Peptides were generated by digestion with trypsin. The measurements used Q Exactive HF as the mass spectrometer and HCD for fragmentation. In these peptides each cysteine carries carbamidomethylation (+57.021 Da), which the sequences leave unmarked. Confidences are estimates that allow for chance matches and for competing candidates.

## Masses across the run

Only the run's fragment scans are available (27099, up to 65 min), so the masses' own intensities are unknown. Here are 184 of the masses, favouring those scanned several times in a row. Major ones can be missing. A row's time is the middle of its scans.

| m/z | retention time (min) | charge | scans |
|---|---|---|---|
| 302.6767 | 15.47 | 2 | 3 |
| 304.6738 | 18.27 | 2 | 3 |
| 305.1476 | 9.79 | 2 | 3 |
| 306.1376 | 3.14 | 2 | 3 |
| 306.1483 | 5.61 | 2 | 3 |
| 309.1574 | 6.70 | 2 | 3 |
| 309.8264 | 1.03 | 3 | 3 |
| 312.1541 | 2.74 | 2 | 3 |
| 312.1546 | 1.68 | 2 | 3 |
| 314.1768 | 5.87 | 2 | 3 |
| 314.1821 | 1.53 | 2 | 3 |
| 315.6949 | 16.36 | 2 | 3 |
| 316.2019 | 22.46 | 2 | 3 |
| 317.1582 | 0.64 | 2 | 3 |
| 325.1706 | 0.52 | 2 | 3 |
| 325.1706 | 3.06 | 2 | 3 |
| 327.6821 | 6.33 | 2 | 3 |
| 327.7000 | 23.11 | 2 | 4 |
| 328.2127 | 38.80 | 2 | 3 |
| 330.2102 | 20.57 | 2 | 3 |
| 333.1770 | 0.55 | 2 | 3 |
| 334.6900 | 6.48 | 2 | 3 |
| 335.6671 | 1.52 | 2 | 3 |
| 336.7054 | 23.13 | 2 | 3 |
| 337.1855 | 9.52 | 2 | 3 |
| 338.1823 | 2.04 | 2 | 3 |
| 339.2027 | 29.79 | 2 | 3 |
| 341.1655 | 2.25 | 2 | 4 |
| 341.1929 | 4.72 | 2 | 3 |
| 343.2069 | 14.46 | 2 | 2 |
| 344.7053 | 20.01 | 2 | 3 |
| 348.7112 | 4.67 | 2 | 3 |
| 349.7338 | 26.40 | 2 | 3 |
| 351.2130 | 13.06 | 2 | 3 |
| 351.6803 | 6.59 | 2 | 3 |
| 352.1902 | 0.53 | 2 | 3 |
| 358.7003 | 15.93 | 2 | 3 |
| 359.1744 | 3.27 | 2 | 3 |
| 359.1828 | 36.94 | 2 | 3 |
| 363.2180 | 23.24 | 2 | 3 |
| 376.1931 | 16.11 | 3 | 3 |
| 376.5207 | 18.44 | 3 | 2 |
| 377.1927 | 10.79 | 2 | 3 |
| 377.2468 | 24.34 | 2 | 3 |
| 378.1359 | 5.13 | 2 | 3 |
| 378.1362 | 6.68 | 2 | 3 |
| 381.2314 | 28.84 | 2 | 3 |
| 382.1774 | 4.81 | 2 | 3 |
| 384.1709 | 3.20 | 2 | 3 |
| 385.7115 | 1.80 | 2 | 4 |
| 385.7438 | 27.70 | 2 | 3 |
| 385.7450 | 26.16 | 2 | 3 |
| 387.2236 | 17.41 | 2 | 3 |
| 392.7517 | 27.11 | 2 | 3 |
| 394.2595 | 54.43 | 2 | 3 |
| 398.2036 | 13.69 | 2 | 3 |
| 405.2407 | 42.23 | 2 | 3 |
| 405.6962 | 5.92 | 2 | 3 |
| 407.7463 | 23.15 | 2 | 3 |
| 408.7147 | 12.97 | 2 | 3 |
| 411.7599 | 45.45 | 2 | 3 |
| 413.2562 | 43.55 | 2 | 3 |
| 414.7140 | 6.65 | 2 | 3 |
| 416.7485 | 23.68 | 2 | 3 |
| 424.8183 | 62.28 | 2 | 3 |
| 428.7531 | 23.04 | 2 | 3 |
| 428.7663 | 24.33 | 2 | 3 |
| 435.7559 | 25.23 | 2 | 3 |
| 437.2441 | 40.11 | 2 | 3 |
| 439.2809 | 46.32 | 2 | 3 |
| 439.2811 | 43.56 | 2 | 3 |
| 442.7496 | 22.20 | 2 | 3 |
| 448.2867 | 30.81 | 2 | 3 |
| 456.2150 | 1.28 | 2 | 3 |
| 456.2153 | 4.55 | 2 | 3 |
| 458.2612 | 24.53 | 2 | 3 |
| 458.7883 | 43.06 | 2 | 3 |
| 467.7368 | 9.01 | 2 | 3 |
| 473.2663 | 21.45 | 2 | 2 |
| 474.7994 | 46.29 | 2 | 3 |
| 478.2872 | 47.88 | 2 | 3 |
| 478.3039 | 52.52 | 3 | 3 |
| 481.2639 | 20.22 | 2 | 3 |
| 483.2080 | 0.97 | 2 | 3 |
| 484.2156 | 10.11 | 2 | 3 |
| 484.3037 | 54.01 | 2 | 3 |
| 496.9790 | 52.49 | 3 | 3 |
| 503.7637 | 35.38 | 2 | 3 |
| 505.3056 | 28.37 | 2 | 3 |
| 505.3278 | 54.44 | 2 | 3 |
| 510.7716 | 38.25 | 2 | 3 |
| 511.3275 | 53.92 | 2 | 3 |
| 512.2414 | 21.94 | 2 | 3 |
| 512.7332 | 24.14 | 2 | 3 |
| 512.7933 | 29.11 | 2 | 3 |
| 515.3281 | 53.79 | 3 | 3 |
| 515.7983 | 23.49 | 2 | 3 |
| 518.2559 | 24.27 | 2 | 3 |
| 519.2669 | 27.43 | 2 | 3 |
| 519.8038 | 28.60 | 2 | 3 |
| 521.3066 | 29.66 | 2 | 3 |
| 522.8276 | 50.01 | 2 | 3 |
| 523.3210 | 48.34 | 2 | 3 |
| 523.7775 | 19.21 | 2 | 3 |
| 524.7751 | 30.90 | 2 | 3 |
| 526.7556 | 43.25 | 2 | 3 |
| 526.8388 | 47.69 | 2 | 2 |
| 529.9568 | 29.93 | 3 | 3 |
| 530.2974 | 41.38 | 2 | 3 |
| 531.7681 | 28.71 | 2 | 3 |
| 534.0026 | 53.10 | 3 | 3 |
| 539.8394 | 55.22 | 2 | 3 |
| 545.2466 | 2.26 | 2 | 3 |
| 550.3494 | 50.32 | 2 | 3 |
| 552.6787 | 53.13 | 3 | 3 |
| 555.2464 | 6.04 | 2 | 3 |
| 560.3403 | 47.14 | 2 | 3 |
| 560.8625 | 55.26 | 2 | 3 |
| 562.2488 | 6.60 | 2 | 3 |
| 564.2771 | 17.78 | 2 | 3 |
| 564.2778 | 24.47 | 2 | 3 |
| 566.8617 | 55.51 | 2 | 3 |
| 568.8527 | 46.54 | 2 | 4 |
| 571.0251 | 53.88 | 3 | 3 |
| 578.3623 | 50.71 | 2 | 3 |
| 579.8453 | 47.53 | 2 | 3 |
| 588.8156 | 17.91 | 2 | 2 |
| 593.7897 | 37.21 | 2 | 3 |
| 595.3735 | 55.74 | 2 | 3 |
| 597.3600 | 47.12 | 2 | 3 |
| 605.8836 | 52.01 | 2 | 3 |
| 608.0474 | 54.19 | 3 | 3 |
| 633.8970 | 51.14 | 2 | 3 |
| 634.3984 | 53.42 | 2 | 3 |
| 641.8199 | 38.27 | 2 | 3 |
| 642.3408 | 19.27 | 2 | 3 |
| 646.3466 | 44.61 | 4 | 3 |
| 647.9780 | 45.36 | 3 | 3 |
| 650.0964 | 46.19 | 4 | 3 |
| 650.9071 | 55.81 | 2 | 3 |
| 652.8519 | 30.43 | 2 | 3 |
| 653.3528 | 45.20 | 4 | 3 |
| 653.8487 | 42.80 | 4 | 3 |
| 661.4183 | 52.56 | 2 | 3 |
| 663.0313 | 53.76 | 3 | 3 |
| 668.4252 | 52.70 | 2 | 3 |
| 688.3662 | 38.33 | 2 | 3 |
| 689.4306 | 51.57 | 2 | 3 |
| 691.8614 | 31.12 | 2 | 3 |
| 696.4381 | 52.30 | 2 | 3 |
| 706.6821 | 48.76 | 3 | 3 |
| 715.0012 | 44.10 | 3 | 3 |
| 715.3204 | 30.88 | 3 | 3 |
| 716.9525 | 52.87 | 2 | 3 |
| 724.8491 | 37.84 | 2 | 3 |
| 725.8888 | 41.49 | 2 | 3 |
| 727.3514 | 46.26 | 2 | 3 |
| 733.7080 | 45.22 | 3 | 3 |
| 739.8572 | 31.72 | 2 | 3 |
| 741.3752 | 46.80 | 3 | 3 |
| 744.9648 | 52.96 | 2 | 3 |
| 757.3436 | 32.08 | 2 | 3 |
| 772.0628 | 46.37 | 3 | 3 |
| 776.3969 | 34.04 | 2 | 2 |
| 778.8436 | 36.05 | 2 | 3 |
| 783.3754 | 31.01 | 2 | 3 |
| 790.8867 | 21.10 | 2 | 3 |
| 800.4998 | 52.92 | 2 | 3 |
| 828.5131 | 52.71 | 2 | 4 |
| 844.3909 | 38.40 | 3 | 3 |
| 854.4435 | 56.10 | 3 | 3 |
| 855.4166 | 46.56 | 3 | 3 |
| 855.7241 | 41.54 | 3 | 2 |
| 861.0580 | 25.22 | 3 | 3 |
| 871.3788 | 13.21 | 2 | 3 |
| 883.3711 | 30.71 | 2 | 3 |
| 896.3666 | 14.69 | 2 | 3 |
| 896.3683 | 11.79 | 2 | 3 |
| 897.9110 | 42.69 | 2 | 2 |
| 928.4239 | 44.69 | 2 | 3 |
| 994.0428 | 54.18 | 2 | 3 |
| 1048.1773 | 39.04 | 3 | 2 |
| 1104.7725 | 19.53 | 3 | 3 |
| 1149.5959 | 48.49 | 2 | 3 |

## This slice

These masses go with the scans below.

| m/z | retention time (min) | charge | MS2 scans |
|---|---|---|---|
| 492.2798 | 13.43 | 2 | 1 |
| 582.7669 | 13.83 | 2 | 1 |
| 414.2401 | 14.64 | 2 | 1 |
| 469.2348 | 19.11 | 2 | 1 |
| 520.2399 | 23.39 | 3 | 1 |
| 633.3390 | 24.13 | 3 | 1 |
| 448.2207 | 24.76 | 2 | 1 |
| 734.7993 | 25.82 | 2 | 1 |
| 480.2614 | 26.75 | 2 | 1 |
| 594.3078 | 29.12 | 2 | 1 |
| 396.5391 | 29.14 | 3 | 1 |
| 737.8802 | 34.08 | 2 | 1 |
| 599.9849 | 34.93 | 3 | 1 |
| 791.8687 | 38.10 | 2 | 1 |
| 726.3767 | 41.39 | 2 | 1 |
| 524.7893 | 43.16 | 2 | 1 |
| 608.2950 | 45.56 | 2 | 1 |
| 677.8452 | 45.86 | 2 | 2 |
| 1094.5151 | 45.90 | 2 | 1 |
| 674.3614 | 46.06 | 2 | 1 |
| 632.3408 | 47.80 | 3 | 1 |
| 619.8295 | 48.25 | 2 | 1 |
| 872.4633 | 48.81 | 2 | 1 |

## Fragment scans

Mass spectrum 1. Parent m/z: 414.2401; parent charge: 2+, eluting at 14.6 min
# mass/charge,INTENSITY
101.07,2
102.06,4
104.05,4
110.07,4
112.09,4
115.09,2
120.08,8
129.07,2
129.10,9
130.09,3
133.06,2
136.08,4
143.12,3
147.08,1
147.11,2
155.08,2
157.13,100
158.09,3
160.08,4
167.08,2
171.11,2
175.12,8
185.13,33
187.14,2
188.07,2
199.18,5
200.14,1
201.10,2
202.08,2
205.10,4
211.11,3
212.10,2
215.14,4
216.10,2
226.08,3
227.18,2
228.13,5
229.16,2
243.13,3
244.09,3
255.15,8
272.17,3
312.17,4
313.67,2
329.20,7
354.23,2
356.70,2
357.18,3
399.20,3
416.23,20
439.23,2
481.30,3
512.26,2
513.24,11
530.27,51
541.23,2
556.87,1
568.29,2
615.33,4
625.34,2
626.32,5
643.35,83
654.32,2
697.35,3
Assignments:
ion	m/z
y1	175.12
y2	272.17
y3	329.20
y4	416.23
y5	530.27
y6	643.35
b2	185.13
y1-NH3	158.09
y2-NH3	255.15
y3-NH3	312.17
y4-NH3	399.20
y5-H2O	512.26
y5-NH3	513.24
y6-H2O	625.34
y6-NH3	626.32
y6-NH3++	313.67
a2	157.13
int. GP	155.08
int. II-CO	199.18
int. IN-CO	200.14
int. NS	202.08
int. II	227.18
int. IN	228.13
Imm-R-NH3	112.09
Putative IDs: {"AIINSGPR": "99%"}

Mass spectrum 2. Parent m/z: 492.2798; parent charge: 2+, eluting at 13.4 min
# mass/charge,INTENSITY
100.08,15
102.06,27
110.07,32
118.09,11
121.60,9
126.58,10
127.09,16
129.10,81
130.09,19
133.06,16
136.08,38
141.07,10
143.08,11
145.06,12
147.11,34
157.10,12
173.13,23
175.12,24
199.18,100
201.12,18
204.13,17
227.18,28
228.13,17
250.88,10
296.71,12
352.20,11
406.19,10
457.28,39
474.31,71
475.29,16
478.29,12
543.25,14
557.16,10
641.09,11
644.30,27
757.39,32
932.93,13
Assignments:
ion	m/z
y1	147.11
y2	204.13
y4	406.19
y5	543.25
y6	644.30
y7	757.39
b2	227.18
y1-H2O	129.10
y1-NH3	130.09
a2	199.18
int. LTH	352.20
Imm-H	110.07
Putative IDs: {"LILTHSDGK": "99%"}

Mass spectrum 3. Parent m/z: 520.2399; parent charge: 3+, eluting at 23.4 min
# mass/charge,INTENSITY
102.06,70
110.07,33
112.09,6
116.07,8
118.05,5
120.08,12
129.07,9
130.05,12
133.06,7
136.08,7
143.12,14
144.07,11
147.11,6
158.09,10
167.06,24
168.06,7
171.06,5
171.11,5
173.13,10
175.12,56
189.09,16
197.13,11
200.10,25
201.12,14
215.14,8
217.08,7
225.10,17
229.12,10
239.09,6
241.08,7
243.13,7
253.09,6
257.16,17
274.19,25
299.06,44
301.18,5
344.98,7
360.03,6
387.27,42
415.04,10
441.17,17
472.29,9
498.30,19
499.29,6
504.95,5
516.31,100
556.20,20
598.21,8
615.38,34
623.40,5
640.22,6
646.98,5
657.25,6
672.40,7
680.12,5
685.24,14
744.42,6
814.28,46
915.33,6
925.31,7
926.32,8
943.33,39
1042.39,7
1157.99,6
Assignments:
ion	m/z
y1	175.12
y2	274.19
y3	387.27
y4	516.31
y5	615.38
y6	744.42
b2	217.08
b4	441.17
b5	556.20
b6	685.24
b7	814.28
b8	943.33
y1-NH3	158.09
y2-NH3	257.16
y4-H2O	498.30
y4-NH3	499.29
b8-H2O	925.31
a2	189.09
a6	657.25
a8	915.33
int. EV-CO	201.12
int. EI-CO	215.14
int. SH	225.10
int. EV	229.12
int. EI	243.13
int. HD	253.09
Imm-E	102.06
Imm-H	110.07
Imm-R-NH3	112.09
b8-H2O isotope	926.32
Putative IDs: {"DTSHDEEEVEIVR picked at isotope +1": "99%"}

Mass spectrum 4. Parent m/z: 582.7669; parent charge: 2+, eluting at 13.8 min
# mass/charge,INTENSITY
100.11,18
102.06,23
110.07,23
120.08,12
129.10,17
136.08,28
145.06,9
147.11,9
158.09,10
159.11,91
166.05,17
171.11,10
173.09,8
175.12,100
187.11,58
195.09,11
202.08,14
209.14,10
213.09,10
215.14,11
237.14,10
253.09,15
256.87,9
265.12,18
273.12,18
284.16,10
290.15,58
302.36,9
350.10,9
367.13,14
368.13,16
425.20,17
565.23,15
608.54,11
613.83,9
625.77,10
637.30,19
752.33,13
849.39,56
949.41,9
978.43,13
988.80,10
Assignments:
ion	m/z
y1	175.12
y5	637.30
y6	752.33
y7	849.39
y7++	425.20
y8	978.43
b2	187.11
y1-NH3	158.09
a2	159.11
int. PD	213.09
Imm-E	102.06
Imm-Y	136.08
Putative IDs: {"SVEPDANYNR": "99%"}

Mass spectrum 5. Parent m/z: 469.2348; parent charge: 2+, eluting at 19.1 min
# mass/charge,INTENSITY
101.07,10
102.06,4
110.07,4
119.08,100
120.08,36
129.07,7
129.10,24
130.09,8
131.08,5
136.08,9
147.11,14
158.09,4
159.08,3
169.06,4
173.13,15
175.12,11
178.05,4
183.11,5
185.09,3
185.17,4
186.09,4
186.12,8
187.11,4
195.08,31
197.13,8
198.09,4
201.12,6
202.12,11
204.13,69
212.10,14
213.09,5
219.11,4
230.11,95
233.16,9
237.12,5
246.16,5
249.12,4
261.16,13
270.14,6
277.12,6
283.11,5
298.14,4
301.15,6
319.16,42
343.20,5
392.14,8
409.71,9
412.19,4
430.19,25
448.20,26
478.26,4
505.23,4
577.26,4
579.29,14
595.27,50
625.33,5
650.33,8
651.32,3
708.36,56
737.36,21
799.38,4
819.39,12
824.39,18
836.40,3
Assignments:
ion	m/z
y1	147.11
y2	204.13
y3	319.16
y4	448.20
y5	595.27
y5++	298.14
y6	708.36
b2	230.11
b3	343.20
y1-H2O	129.10
y1-NH3	130.09
y2-H2O	186.12
y2-NH3	187.11
y3-H2O	301.15
y4-H2O	430.19
y5-H2O	577.26
y7-NH3	819.39
y7-H2O++	409.71
b2-H2O	212.10
b2-NH3	213.09
a2	202.12
int. IF-CO	233.16
int. FE-CO	249.12
int. IF	261.16
int. FE	277.12
int. FED	392.14
int. IFED	505.23
Imm-Q	101.07
Imm-E	102.06
Imm-F	120.08
Putative IDs: {"TQIFEDGK": "99%"}

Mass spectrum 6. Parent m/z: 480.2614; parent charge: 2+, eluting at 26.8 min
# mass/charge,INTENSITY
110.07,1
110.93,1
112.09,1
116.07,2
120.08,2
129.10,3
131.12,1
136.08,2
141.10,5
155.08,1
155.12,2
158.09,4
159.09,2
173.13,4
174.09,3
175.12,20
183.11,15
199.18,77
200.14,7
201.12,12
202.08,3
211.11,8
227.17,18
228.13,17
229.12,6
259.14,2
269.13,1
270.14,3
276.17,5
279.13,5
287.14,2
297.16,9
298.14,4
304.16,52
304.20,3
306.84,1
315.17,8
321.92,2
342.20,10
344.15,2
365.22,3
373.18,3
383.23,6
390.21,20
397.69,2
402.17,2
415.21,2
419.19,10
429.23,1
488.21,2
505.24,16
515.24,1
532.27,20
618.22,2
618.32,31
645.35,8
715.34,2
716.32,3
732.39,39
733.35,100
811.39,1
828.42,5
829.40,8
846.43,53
Assignments:
ion	m/z
y1	175.12
y2	304.16
y3	419.19
y4	532.27
y5	645.35
y6	732.39
y7	846.43
b2	228.13
b3	315.17
y1-NH3	158.09
y2-NH3	287.14
y3-NH3	402.17
y4-NH3	515.24
y7-H2O	828.42
y7-NH3	829.40
y7-NH3++	415.21
b2-NH3	211.11
b3-H2O	297.16
b3-NH3	298.14
a2	200.14
int. SL-CO	173.13
int. NS-CO	174.09
int. SL-H2O	183.11
int. LL-CO	199.18
int. SL	201.12
int. NS	202.08
int. LL	227.17
int. LD	229.12
int. LLD	342.20
Imm-R-NH3	112.09
Putative IDs: {"INSLLDER": "99%"}

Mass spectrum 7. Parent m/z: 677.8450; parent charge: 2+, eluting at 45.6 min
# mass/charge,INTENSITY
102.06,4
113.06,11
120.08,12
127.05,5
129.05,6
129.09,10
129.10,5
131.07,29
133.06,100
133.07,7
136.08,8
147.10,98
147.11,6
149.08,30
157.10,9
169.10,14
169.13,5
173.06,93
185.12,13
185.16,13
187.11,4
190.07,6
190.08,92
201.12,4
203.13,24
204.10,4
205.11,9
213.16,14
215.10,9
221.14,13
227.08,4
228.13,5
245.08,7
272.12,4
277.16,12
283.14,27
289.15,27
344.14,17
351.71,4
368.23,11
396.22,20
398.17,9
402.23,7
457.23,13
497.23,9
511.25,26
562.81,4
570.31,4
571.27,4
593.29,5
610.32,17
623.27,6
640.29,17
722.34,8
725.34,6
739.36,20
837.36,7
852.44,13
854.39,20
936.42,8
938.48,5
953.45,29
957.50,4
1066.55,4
Assignments:
ion	m/z
y1	133.06
y2	190.08
y3	289.15
y4	402.23
b2	215.10
b5	497.23
b6	610.32
b8	854.39
b9	953.45
b10	1066.55
y2-NH3	173.06
y3-NH3	272.12
b6-NH3	593.29
b8-NH3	837.36
a2	187.11
int. VG-CO	129.10
int. VG	157.10
int. PA	169.10
int. VI-CO	185.16
int. VI	213.16
int. NI	228.13
int. DE	245.08
int. PAN	283.14
int. DEV	344.14
int. PANI	396.22
int. DPAN	398.17
int. IDEV	457.23
int. PANID	511.25
int. PANIDE	640.29
Imm-E	102.06
Putative IDs: {"VDPANIDEVIVGN": "99%"}

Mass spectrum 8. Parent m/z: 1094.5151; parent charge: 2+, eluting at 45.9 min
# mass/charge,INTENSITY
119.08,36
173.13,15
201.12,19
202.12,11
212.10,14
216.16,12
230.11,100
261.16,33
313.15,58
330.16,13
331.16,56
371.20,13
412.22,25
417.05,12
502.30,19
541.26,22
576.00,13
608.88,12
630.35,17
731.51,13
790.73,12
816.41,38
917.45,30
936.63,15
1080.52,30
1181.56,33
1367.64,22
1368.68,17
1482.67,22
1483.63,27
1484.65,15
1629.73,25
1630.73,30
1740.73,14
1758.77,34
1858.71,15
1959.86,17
Assignments:
ion	m/z
y2	261.16
y4	502.30
y5	630.35
y7	816.41
y8	917.45
y9	1080.52
y10	1181.56
y11	1367.64
y12	1482.67
y13	1629.73
y14	1758.77
b2	230.11
b3	331.16
y3-H2O	371.20
b2-H2O	212.10
b3-H2O	313.15
b4-H2O	412.22
b5-H2O	541.26
a2	202.12
int. TV-CO	173.13
int. TV	201.12
int. TVE	330.16
y13 isotope	1630.73
Putative IDs: {"TQTVEFDWTYTGEQLQNK": "99%"}

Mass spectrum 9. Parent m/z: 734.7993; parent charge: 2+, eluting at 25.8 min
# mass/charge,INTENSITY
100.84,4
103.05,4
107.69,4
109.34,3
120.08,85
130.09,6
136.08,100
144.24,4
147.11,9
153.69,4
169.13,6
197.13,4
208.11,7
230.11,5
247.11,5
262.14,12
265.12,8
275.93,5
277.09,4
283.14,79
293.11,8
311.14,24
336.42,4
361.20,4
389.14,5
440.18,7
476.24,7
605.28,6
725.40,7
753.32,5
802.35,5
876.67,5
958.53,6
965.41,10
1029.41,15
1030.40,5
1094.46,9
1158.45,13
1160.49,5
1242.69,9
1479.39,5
Assignments:
ion	m/z
y1	147.11
y2	262.14
y3	361.20
y4	476.24
y5	605.28
y8	1029.41
y9	1158.45
b2	311.14
b3	440.18
y1-NH3	130.09
y8-CH4SO	965.41
y9-CH4SO	1094.46
a2	283.14
int. YE-CO	265.12
int. YE	293.11
Imm-F	120.08
Imm-Y	136.08
Putative IDs: {"FYEYNM[+15.9949]EDVDK": "99%"}

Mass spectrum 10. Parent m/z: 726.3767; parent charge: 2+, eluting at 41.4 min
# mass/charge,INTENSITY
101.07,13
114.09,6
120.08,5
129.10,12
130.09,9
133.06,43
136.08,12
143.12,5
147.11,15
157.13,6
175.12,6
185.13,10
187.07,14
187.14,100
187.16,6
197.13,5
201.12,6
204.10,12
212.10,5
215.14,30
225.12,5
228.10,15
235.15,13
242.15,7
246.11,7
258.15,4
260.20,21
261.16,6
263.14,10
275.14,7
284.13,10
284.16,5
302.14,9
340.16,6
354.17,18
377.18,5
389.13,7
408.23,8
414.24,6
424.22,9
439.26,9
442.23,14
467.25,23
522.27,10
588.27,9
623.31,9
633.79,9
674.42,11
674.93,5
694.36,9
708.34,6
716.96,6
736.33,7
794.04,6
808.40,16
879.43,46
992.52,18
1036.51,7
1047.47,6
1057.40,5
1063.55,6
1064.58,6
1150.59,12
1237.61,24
Assignments:
ion	m/z
y1	147.11
y3	408.23
y4	522.27
y5	623.31
y6	694.36
y7	808.40
y8	879.43
y9	992.52
y10	1063.55
y11	1150.59
y12	1237.61
b2	215.14
y1-H2O	129.10
y1-NH3	130.09
b2-H2O	197.13
b3-H2O	284.16
b5-H2O	442.23
a2	187.14
int. AI-CO	157.13
int. AI	185.13
int. LS	201.12
int. SSA-H2O	228.10
int. SSA	246.11
Imm-F	120.08
Putative IDs: {"TLSSAIANATNNFK": "99%"}

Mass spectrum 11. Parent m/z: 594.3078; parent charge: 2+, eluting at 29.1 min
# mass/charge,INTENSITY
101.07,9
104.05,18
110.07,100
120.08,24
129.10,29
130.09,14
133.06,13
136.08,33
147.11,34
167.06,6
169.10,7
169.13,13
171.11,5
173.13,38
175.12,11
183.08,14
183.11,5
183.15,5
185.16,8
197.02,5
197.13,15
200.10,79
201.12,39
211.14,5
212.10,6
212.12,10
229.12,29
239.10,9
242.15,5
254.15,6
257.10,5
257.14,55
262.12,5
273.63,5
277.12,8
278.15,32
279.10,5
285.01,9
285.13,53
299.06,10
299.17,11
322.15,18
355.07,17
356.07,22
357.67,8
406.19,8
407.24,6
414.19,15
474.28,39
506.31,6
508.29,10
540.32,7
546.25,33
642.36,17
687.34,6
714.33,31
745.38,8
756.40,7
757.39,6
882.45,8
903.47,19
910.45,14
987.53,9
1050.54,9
Assignments:
ion	m/z
y1	147.11
y2	278.15
y4	474.28
y6	642.36
y8	903.47
y9	1050.54
b2	285.13
b4	546.25
b5++	322.15
b6	714.33
b6++	357.67
b7++	406.19
b8	910.45
y1-H2O	129.10
y1-NH3	130.09
b3-H2O	414.19
a2	257.14
int. PA	169.10
int. PV-CO	169.13
int. PV	197.13
int. NP	212.10
int. FN	262.12
Imm-M	104.05
Imm-H	110.07
Imm-F	120.08
Putative IDs: {"HFFNPAPVMK": "99%"}

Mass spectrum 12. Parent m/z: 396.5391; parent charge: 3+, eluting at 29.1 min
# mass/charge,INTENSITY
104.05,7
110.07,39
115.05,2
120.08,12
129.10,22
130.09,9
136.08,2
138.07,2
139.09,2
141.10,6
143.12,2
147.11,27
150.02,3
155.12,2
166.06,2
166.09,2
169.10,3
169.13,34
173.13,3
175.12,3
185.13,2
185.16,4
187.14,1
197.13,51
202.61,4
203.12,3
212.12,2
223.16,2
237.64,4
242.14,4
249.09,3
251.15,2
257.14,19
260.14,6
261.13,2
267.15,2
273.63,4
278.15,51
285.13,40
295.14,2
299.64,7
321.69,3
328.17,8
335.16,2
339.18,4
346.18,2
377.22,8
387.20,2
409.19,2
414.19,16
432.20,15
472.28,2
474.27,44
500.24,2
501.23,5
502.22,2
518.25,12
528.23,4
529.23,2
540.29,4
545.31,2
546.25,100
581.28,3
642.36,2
The same neutral mass as scan 11, at another charge and at about the same time. Recurring here: that scan's b2, b4, y1, y2, y4 and y6.
Assignments:
ion	m/z
y1	147.11
y2	278.15
y3	377.22
y4	474.27
y4++	237.64
y5	545.31
y6	642.36
y6++	321.69
b2	285.13
b3	432.20
b4	546.25
b4++	273.63
y1-H2O	129.10
y1-NH3	130.09
y2-H2O	260.14
y2-NH3	261.13
b3-H2O	414.19
b4-H2O	528.23
a2	257.14
a4	518.25
int. PA-CO	141.10
int. PA	169.10
int. PV-CO	169.13
int. PV	197.13
int. FF-CO	267.15
int. FF	295.14
int. PVM	328.17
int. FFN	409.19
Imm-M	104.05
Imm-H	110.07
Imm-F	120.08
Putative IDs: {"HFFNPAPVMK": "99%"}

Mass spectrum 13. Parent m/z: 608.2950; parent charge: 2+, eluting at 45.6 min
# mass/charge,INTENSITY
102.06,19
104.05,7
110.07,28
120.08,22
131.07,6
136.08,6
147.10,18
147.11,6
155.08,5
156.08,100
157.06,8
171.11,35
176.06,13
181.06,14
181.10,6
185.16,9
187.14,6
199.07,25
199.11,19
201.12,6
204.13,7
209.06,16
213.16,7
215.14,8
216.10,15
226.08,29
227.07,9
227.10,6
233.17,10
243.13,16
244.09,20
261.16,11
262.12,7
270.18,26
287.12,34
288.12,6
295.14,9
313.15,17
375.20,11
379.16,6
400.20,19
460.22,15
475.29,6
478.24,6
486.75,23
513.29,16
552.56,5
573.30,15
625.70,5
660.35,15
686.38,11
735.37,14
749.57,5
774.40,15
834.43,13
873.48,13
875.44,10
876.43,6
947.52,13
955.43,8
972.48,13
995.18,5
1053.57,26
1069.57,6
Assignments:
ion	m/z
y1	156.08
y2	287.12
y3	400.20
y4	513.29
y5	660.35
y6	774.40
y7	875.44
y8++	486.75
b2	244.09
y8-NH3++	478.24
b2-H2O	226.08
b2-NH3	227.07
a1	102.06
a2	216.10
a3	313.15
int. PT-CO	171.11
int. PT-H2O	181.10
int. PT	199.11
int. FL-CO	233.17
int. FL	261.16
int. NF	262.12
int. NFL	375.20
int. PTNF	460.22
int. PTNFL	573.30
int. PTNFLL	686.38
Imm-M	104.05
Imm-H	110.07
Imm-F	120.08
Putative IDs: {"ENPTNFLLMH": "99%"}

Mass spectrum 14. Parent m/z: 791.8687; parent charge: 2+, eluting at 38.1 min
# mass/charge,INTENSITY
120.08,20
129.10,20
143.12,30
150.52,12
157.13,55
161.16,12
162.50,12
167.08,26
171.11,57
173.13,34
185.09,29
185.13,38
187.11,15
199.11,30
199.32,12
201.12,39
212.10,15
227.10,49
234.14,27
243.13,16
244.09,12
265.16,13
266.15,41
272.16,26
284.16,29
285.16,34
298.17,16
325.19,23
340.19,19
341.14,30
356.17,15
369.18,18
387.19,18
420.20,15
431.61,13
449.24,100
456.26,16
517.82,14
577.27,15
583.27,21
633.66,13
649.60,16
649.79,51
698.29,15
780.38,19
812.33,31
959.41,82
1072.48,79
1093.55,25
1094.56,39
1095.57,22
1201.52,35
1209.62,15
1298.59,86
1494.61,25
Assignments:
ion	m/z
y3	420.20
y4	583.27
y5	698.29
y6	812.33
y7	959.41
y8	1072.48
y9	1201.52
y10	1298.59
y10++	649.79
b2	171.11
b3	285.16
a2	143.12
int. PEL	340.19
int. NPE	341.14
Imm-F	120.08
Putative IDs: {"VANPELFNDYNMR": "99%"}

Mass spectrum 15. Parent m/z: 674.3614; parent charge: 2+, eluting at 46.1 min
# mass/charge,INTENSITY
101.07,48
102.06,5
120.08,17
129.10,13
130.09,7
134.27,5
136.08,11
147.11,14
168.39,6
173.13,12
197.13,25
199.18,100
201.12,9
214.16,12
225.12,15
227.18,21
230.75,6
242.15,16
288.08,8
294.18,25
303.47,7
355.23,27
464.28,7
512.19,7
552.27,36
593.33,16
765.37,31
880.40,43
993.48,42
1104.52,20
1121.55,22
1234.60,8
Assignments:
ion	m/z
y1	147.11
y2	294.18
y4	464.28
y5	593.33
y7	765.37
y8	880.40
y9	993.48
y10	1121.55
b2	227.18
b3	355.23
y1-H2O	129.10
y1-NH3	130.09
y10-NH3	1104.52
y10-H2O++	552.27
a2	199.18
int. IQ-CO	214.16
int. IQ	242.15
int. DGD	288.08
Imm-Q	101.07
Imm-E	102.06
Imm-F	120.08
Putative IDs: {"LIQLDGDEGLFK": "99%"}

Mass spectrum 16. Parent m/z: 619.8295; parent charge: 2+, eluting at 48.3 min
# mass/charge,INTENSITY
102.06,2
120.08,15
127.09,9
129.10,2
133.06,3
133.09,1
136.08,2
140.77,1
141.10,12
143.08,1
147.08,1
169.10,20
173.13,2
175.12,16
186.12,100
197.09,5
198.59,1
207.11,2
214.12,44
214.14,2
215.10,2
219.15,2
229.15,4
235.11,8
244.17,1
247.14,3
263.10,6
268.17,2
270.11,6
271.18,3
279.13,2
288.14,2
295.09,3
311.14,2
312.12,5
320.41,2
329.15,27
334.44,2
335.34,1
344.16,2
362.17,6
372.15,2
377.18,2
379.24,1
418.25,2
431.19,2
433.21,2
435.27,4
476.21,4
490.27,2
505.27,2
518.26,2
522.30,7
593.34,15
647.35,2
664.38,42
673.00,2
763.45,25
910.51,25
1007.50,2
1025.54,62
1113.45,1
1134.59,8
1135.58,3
Assignments:
ion	m/z
y1	175.12
y3	435.27
y4	522.30
y5	593.34
y6	664.38
y7	763.45
y8	910.51
y9	1025.54
b2	214.12
b3	329.15
b4	476.21
y2-NH3	271.18
y3-NH3	418.25
y4-NH3	505.27
y6-NH3	647.35
b2-NH3	197.09
b3-H2O	311.14
b3-NH3	312.12
a2	186.12
int. AA	143.08
int. SF-CO	207.11
int. VD	215.10
int. FV-CO	219.15
int. SF	235.11
int. FV	247.14
int. DF	263.10
int. VDF	362.17
int. AASF	377.18
int. DFVA	433.21
Imm-F	120.08
Putative IDs: {"NVDFVAASFIR": "99%"}

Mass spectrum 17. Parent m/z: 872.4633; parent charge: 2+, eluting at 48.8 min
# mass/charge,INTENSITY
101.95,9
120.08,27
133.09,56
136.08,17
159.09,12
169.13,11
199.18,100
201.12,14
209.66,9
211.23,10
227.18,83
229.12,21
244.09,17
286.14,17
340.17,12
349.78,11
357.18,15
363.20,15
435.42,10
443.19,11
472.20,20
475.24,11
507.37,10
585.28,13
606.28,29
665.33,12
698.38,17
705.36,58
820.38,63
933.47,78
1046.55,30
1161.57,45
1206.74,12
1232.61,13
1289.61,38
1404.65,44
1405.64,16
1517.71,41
Assignments:
ion	m/z
y3	363.20
y6	606.28
y7	705.36
y8	820.38
y9	933.47
y10	1046.55
y11	1161.57
y12	1232.61
y13	1289.61
y14	1404.65
b2	227.18
b7	698.38
a2	199.18
int. LD-CO	201.12
int. LD	229.12
int. DGA	244.09
int. LDG	286.14
int. LDGA	357.18
Putative IDs: {"LILDGADIIDVGGESTR": "99%"}

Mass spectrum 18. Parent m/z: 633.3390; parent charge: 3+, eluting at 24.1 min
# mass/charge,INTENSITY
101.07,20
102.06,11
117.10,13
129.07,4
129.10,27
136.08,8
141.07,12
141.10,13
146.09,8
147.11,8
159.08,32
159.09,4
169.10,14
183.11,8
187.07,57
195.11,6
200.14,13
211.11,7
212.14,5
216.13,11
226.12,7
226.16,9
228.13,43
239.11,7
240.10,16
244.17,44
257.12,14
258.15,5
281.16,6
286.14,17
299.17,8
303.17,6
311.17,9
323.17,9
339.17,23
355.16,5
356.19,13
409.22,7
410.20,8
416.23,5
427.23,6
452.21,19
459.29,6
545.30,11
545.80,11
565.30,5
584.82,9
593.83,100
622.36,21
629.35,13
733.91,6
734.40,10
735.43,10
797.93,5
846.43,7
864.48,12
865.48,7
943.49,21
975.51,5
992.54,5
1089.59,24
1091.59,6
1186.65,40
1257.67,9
Assignments:
ion	m/z
y1	147.11
y2	244.17
y4	459.29
y5	622.36
y6	735.43
y7	864.48
y8	992.54
y9	1089.59
y9++	545.30
y10	1186.65
y10++	593.83
y11	1257.67
y11++	629.35
b2	187.07
b3	286.14
y1-H2O	129.10
y2-H2O	226.16
y5-NH3++	303.17
y8-NH3	975.51
y10-H2O++	584.82
y13-H2O++	733.91
y13-NH3++	734.40
y14-H2O++	797.93
a2	159.08
a3	258.15
int. AP-CO	141.10
int. AP	169.10
int. PP	195.11
int. VQ-CO	200.14
int. SK	216.13
int. PQ	226.12
int. VQ	228.13
int. QQ	257.12
int. QVA	299.17
int. PPQ	323.17
int. PQE	355.16
int. VQQ	356.19
int. QQVA	427.23
int. PPQE	452.21
Imm-Q	101.07
Imm-E	102.06
Imm-Y	136.08
y9++ isotope	545.80
Putative IDs: {"GEVQQVAPPQEIYSKPK": "99%"}

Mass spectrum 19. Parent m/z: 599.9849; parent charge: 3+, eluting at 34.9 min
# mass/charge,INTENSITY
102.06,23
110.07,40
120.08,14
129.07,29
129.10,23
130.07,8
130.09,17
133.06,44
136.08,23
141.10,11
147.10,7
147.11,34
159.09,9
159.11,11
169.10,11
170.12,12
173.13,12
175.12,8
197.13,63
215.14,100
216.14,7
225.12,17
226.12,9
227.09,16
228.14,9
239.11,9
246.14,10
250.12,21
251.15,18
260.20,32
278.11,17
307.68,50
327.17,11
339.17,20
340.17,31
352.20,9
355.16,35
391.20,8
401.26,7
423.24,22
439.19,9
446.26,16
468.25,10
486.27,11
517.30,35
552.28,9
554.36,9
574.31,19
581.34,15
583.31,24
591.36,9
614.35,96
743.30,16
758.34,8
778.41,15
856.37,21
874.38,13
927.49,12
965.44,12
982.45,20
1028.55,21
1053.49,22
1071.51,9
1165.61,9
Assignments:
ion	m/z
y1	147.11
y2	260.20
y4	446.26
y5	517.30
y6	614.35
y6++	307.68
y10	1028.55
y11	1165.61
y11++	583.31
y14++	778.41
b9	1071.51
y1-H2O	129.10
y1-NH3	130.09
y11-H2O++	574.31
b2-H2O	225.12
b3-H2O	339.17
b8-H2O	982.45
b9-H2O	1053.49
a1	102.06
a2	215.14
int. AG	129.07
int. PA-CO	141.10
int. PA	169.10
int. PAG	226.12
int. IN	228.14
int. HT	239.11
int. NY-CO	250.12
int. IH	251.15
int. NY	278.11
int. IHT	352.20
int. PAGE	355.16
int. INY	391.20
int. HTEA	439.19
int. PAGEL	468.25
Imm-H	110.07
Imm-Y	136.08
Putative IDs: {"EINYIHTEALPAGELK": "99%"}

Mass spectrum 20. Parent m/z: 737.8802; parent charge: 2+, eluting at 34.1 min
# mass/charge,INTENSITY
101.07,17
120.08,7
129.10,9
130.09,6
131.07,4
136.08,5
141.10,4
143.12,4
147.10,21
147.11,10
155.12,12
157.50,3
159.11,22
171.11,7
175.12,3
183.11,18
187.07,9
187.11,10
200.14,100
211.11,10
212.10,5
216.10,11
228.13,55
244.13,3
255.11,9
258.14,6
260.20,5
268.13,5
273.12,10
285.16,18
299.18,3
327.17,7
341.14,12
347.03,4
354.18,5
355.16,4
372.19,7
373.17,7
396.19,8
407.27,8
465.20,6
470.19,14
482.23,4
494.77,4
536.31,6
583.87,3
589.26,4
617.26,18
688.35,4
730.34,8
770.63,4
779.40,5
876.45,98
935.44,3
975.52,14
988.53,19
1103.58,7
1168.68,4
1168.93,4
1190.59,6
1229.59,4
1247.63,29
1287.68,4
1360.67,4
Assignments:
ion	m/z
y1	147.11
y2	260.20
y3	407.27
y4	536.31
y6	779.40
y7	876.45
y8	975.52
y9	1103.58
y10	1190.59
y11	1247.63
b2	228.13
b3	285.16
b4	372.19
y1-H2O	129.10
y1-NH3	130.09
b2-NH3	211.11
b3-NH3	268.13
b4-H2O	354.18
b4-NH3	355.16
b5-H2O	482.23
a2	200.14
int. LG-CO	143.12
int. LG	171.11
int. PN	212.10
int. SQ	216.10
int. GSQ-H2O	255.11
int. LGS	258.14
int. GSQ	273.12
int. PNE	341.14
int. PNEE	470.19
int. PNEEF	617.26
int. PNEEFI	730.34
Imm-Q	101.07
Imm-F	120.08
Putative IDs: {"NLGSQVPNEEFIK": "99%"}

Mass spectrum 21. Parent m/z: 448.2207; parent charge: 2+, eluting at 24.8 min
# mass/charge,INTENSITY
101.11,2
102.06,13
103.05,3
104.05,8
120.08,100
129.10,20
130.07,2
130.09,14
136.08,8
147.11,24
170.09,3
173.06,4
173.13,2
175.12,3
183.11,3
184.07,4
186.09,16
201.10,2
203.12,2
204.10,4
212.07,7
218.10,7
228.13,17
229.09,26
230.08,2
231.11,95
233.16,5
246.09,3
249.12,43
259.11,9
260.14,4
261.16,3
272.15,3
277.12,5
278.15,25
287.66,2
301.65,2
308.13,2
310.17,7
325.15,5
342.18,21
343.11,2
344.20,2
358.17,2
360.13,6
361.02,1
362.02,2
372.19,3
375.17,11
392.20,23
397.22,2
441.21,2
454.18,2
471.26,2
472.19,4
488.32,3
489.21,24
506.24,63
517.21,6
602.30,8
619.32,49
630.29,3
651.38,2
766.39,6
Assignments:
ion	m/z
y1	147.11
y2	278.15
y3	392.20
y4	506.24
y5	619.32
y5++	310.17
y6	766.39
b2	277.12
y1-H2O	129.10
y1-NH3	130.09
y2-H2O	260.14
y3-NH3	375.17
y4-NH3	489.21
y5-NH3	602.30
y5-NH3++	301.65
b2-H2O	259.11
b3-H2O	372.19
a1	102.06
a2	249.12
int. NN-CO	201.10
int. NM-CO	218.10
int. LN	228.13
int. NN	229.09
int. FL-CO	233.16
int. NM	246.09
int. FL	261.16
int. LNN	342.18
int. NNM	360.13
Imm-K	101.11
Imm-M	104.05
Imm-F	120.08
Putative IDs: {"EFLNNMK": "99%"}

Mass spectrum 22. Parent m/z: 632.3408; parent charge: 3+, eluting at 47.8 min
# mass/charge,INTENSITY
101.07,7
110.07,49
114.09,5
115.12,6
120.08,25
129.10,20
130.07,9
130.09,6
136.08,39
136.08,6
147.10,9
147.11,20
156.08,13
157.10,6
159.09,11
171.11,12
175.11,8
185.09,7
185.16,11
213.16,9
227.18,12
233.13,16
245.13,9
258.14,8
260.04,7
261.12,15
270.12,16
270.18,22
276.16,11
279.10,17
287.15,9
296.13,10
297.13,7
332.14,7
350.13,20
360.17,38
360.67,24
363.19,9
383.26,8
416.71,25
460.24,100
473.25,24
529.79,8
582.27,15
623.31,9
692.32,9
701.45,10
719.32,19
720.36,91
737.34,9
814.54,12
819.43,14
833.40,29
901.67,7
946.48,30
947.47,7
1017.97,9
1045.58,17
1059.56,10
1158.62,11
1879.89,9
Assignments:
ion	m/z
y1	147.11
y2	276.16
y3	363.19
y4	460.24
y5	623.31
y6	720.36
y7	819.43
b6	737.34
y1-H2O	129.10
y1-NH3	130.09
y2-H2O	258.14
y2-NH3++	130.07
b2-H2O	297.13
b5-H2O	582.27
b6-H2O	719.32
b6-H2O++	360.17
b7-NH3	833.40
b7-H2O++	416.71
b8-NH3	946.48
b8-H2O++	473.25
b9-NH3	1059.56
b9-H2O++	529.79
b10-NH3	1158.62
a1	101.07
a2	287.15
int. GV	157.10
int. PS	185.09
int. IV-CO	185.16
int. IV	213.16
int. IL	227.18
int. PY-CO	233.13
int. PY	261.12
Imm-H	110.07
Imm-Y	136.08
Imm-W	159.09
Putative IDs: {"QWGVEHILIVPYPSEK": "99%"}

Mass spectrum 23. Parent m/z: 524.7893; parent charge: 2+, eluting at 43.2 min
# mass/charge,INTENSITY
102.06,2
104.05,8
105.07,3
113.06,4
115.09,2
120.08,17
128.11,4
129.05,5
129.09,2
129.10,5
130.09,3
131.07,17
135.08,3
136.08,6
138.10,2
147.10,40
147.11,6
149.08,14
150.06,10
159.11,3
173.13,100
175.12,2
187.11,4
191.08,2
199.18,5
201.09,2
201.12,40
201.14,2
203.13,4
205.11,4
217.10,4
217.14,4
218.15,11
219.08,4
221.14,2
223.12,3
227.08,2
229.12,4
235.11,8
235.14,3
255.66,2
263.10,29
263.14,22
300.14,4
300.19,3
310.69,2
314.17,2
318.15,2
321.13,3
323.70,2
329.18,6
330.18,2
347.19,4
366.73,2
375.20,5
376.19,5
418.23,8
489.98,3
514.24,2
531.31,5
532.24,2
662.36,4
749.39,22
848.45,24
Assignments:
ion	m/z
y1	147.11
y2	218.15
y3	347.19
y4	418.23
y5	531.31
y6	662.36
y7	749.39
y7++	375.20
y8	848.45
b2	201.12
b3	300.19
y1-H2O	129.10
y1-NH3	130.09
y3-H2O	329.18
a2	173.13
int. VS-CO	159.11
int. VS	187.11
int. SM-CO	191.08
int. AE	201.09
int. SM	219.08
int. VSM-H2O	300.14
int. IAE	314.17
int. VSM	318.15
Imm-E	102.06
Imm-M	104.05
Putative IDs: {"SIVSMIAEAK": "99%"}

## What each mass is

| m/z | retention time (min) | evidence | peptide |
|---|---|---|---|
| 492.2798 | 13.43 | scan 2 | LILTHSDGK |
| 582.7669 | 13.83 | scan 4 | SVEPDANYNR |
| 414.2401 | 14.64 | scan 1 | AIINSGPR |
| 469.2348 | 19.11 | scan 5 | TQIFEDGK |
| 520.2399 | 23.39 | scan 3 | DTSHDEEEVEIVR picked at isotope +1 |
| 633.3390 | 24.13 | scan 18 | GEVQQVAPPQEIYSKPK |
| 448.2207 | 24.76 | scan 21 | EFLNNMK |
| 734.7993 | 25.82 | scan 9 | FYEYNM[+15.9949]EDVDK |
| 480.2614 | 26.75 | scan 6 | INSLLDER |
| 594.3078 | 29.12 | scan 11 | HFFNPAPVMK |
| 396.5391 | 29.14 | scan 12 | HFFNPAPVMK |
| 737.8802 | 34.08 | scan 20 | NLGSQVPNEEFIK |
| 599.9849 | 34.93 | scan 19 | EINYIHTEALPAGELK |
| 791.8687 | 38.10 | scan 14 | VANPELFNDYNMR |
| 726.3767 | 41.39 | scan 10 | TLSSAIANATNNFK |
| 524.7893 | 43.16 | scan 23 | SIVSMIAEAK |
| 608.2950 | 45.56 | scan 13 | ENPTNFLLMH |
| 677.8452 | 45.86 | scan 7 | VDPANIDEVIVGN |
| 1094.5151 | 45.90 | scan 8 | TQTVEFDWTYTGEQLQNK |
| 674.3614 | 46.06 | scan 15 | LIQLDGDEGLFK |
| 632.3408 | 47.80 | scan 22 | QWGVEHILIVPYPSEK |
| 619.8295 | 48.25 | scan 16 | NVDFVAASFIR |
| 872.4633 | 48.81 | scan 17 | LILDGADIIDVGGESTR |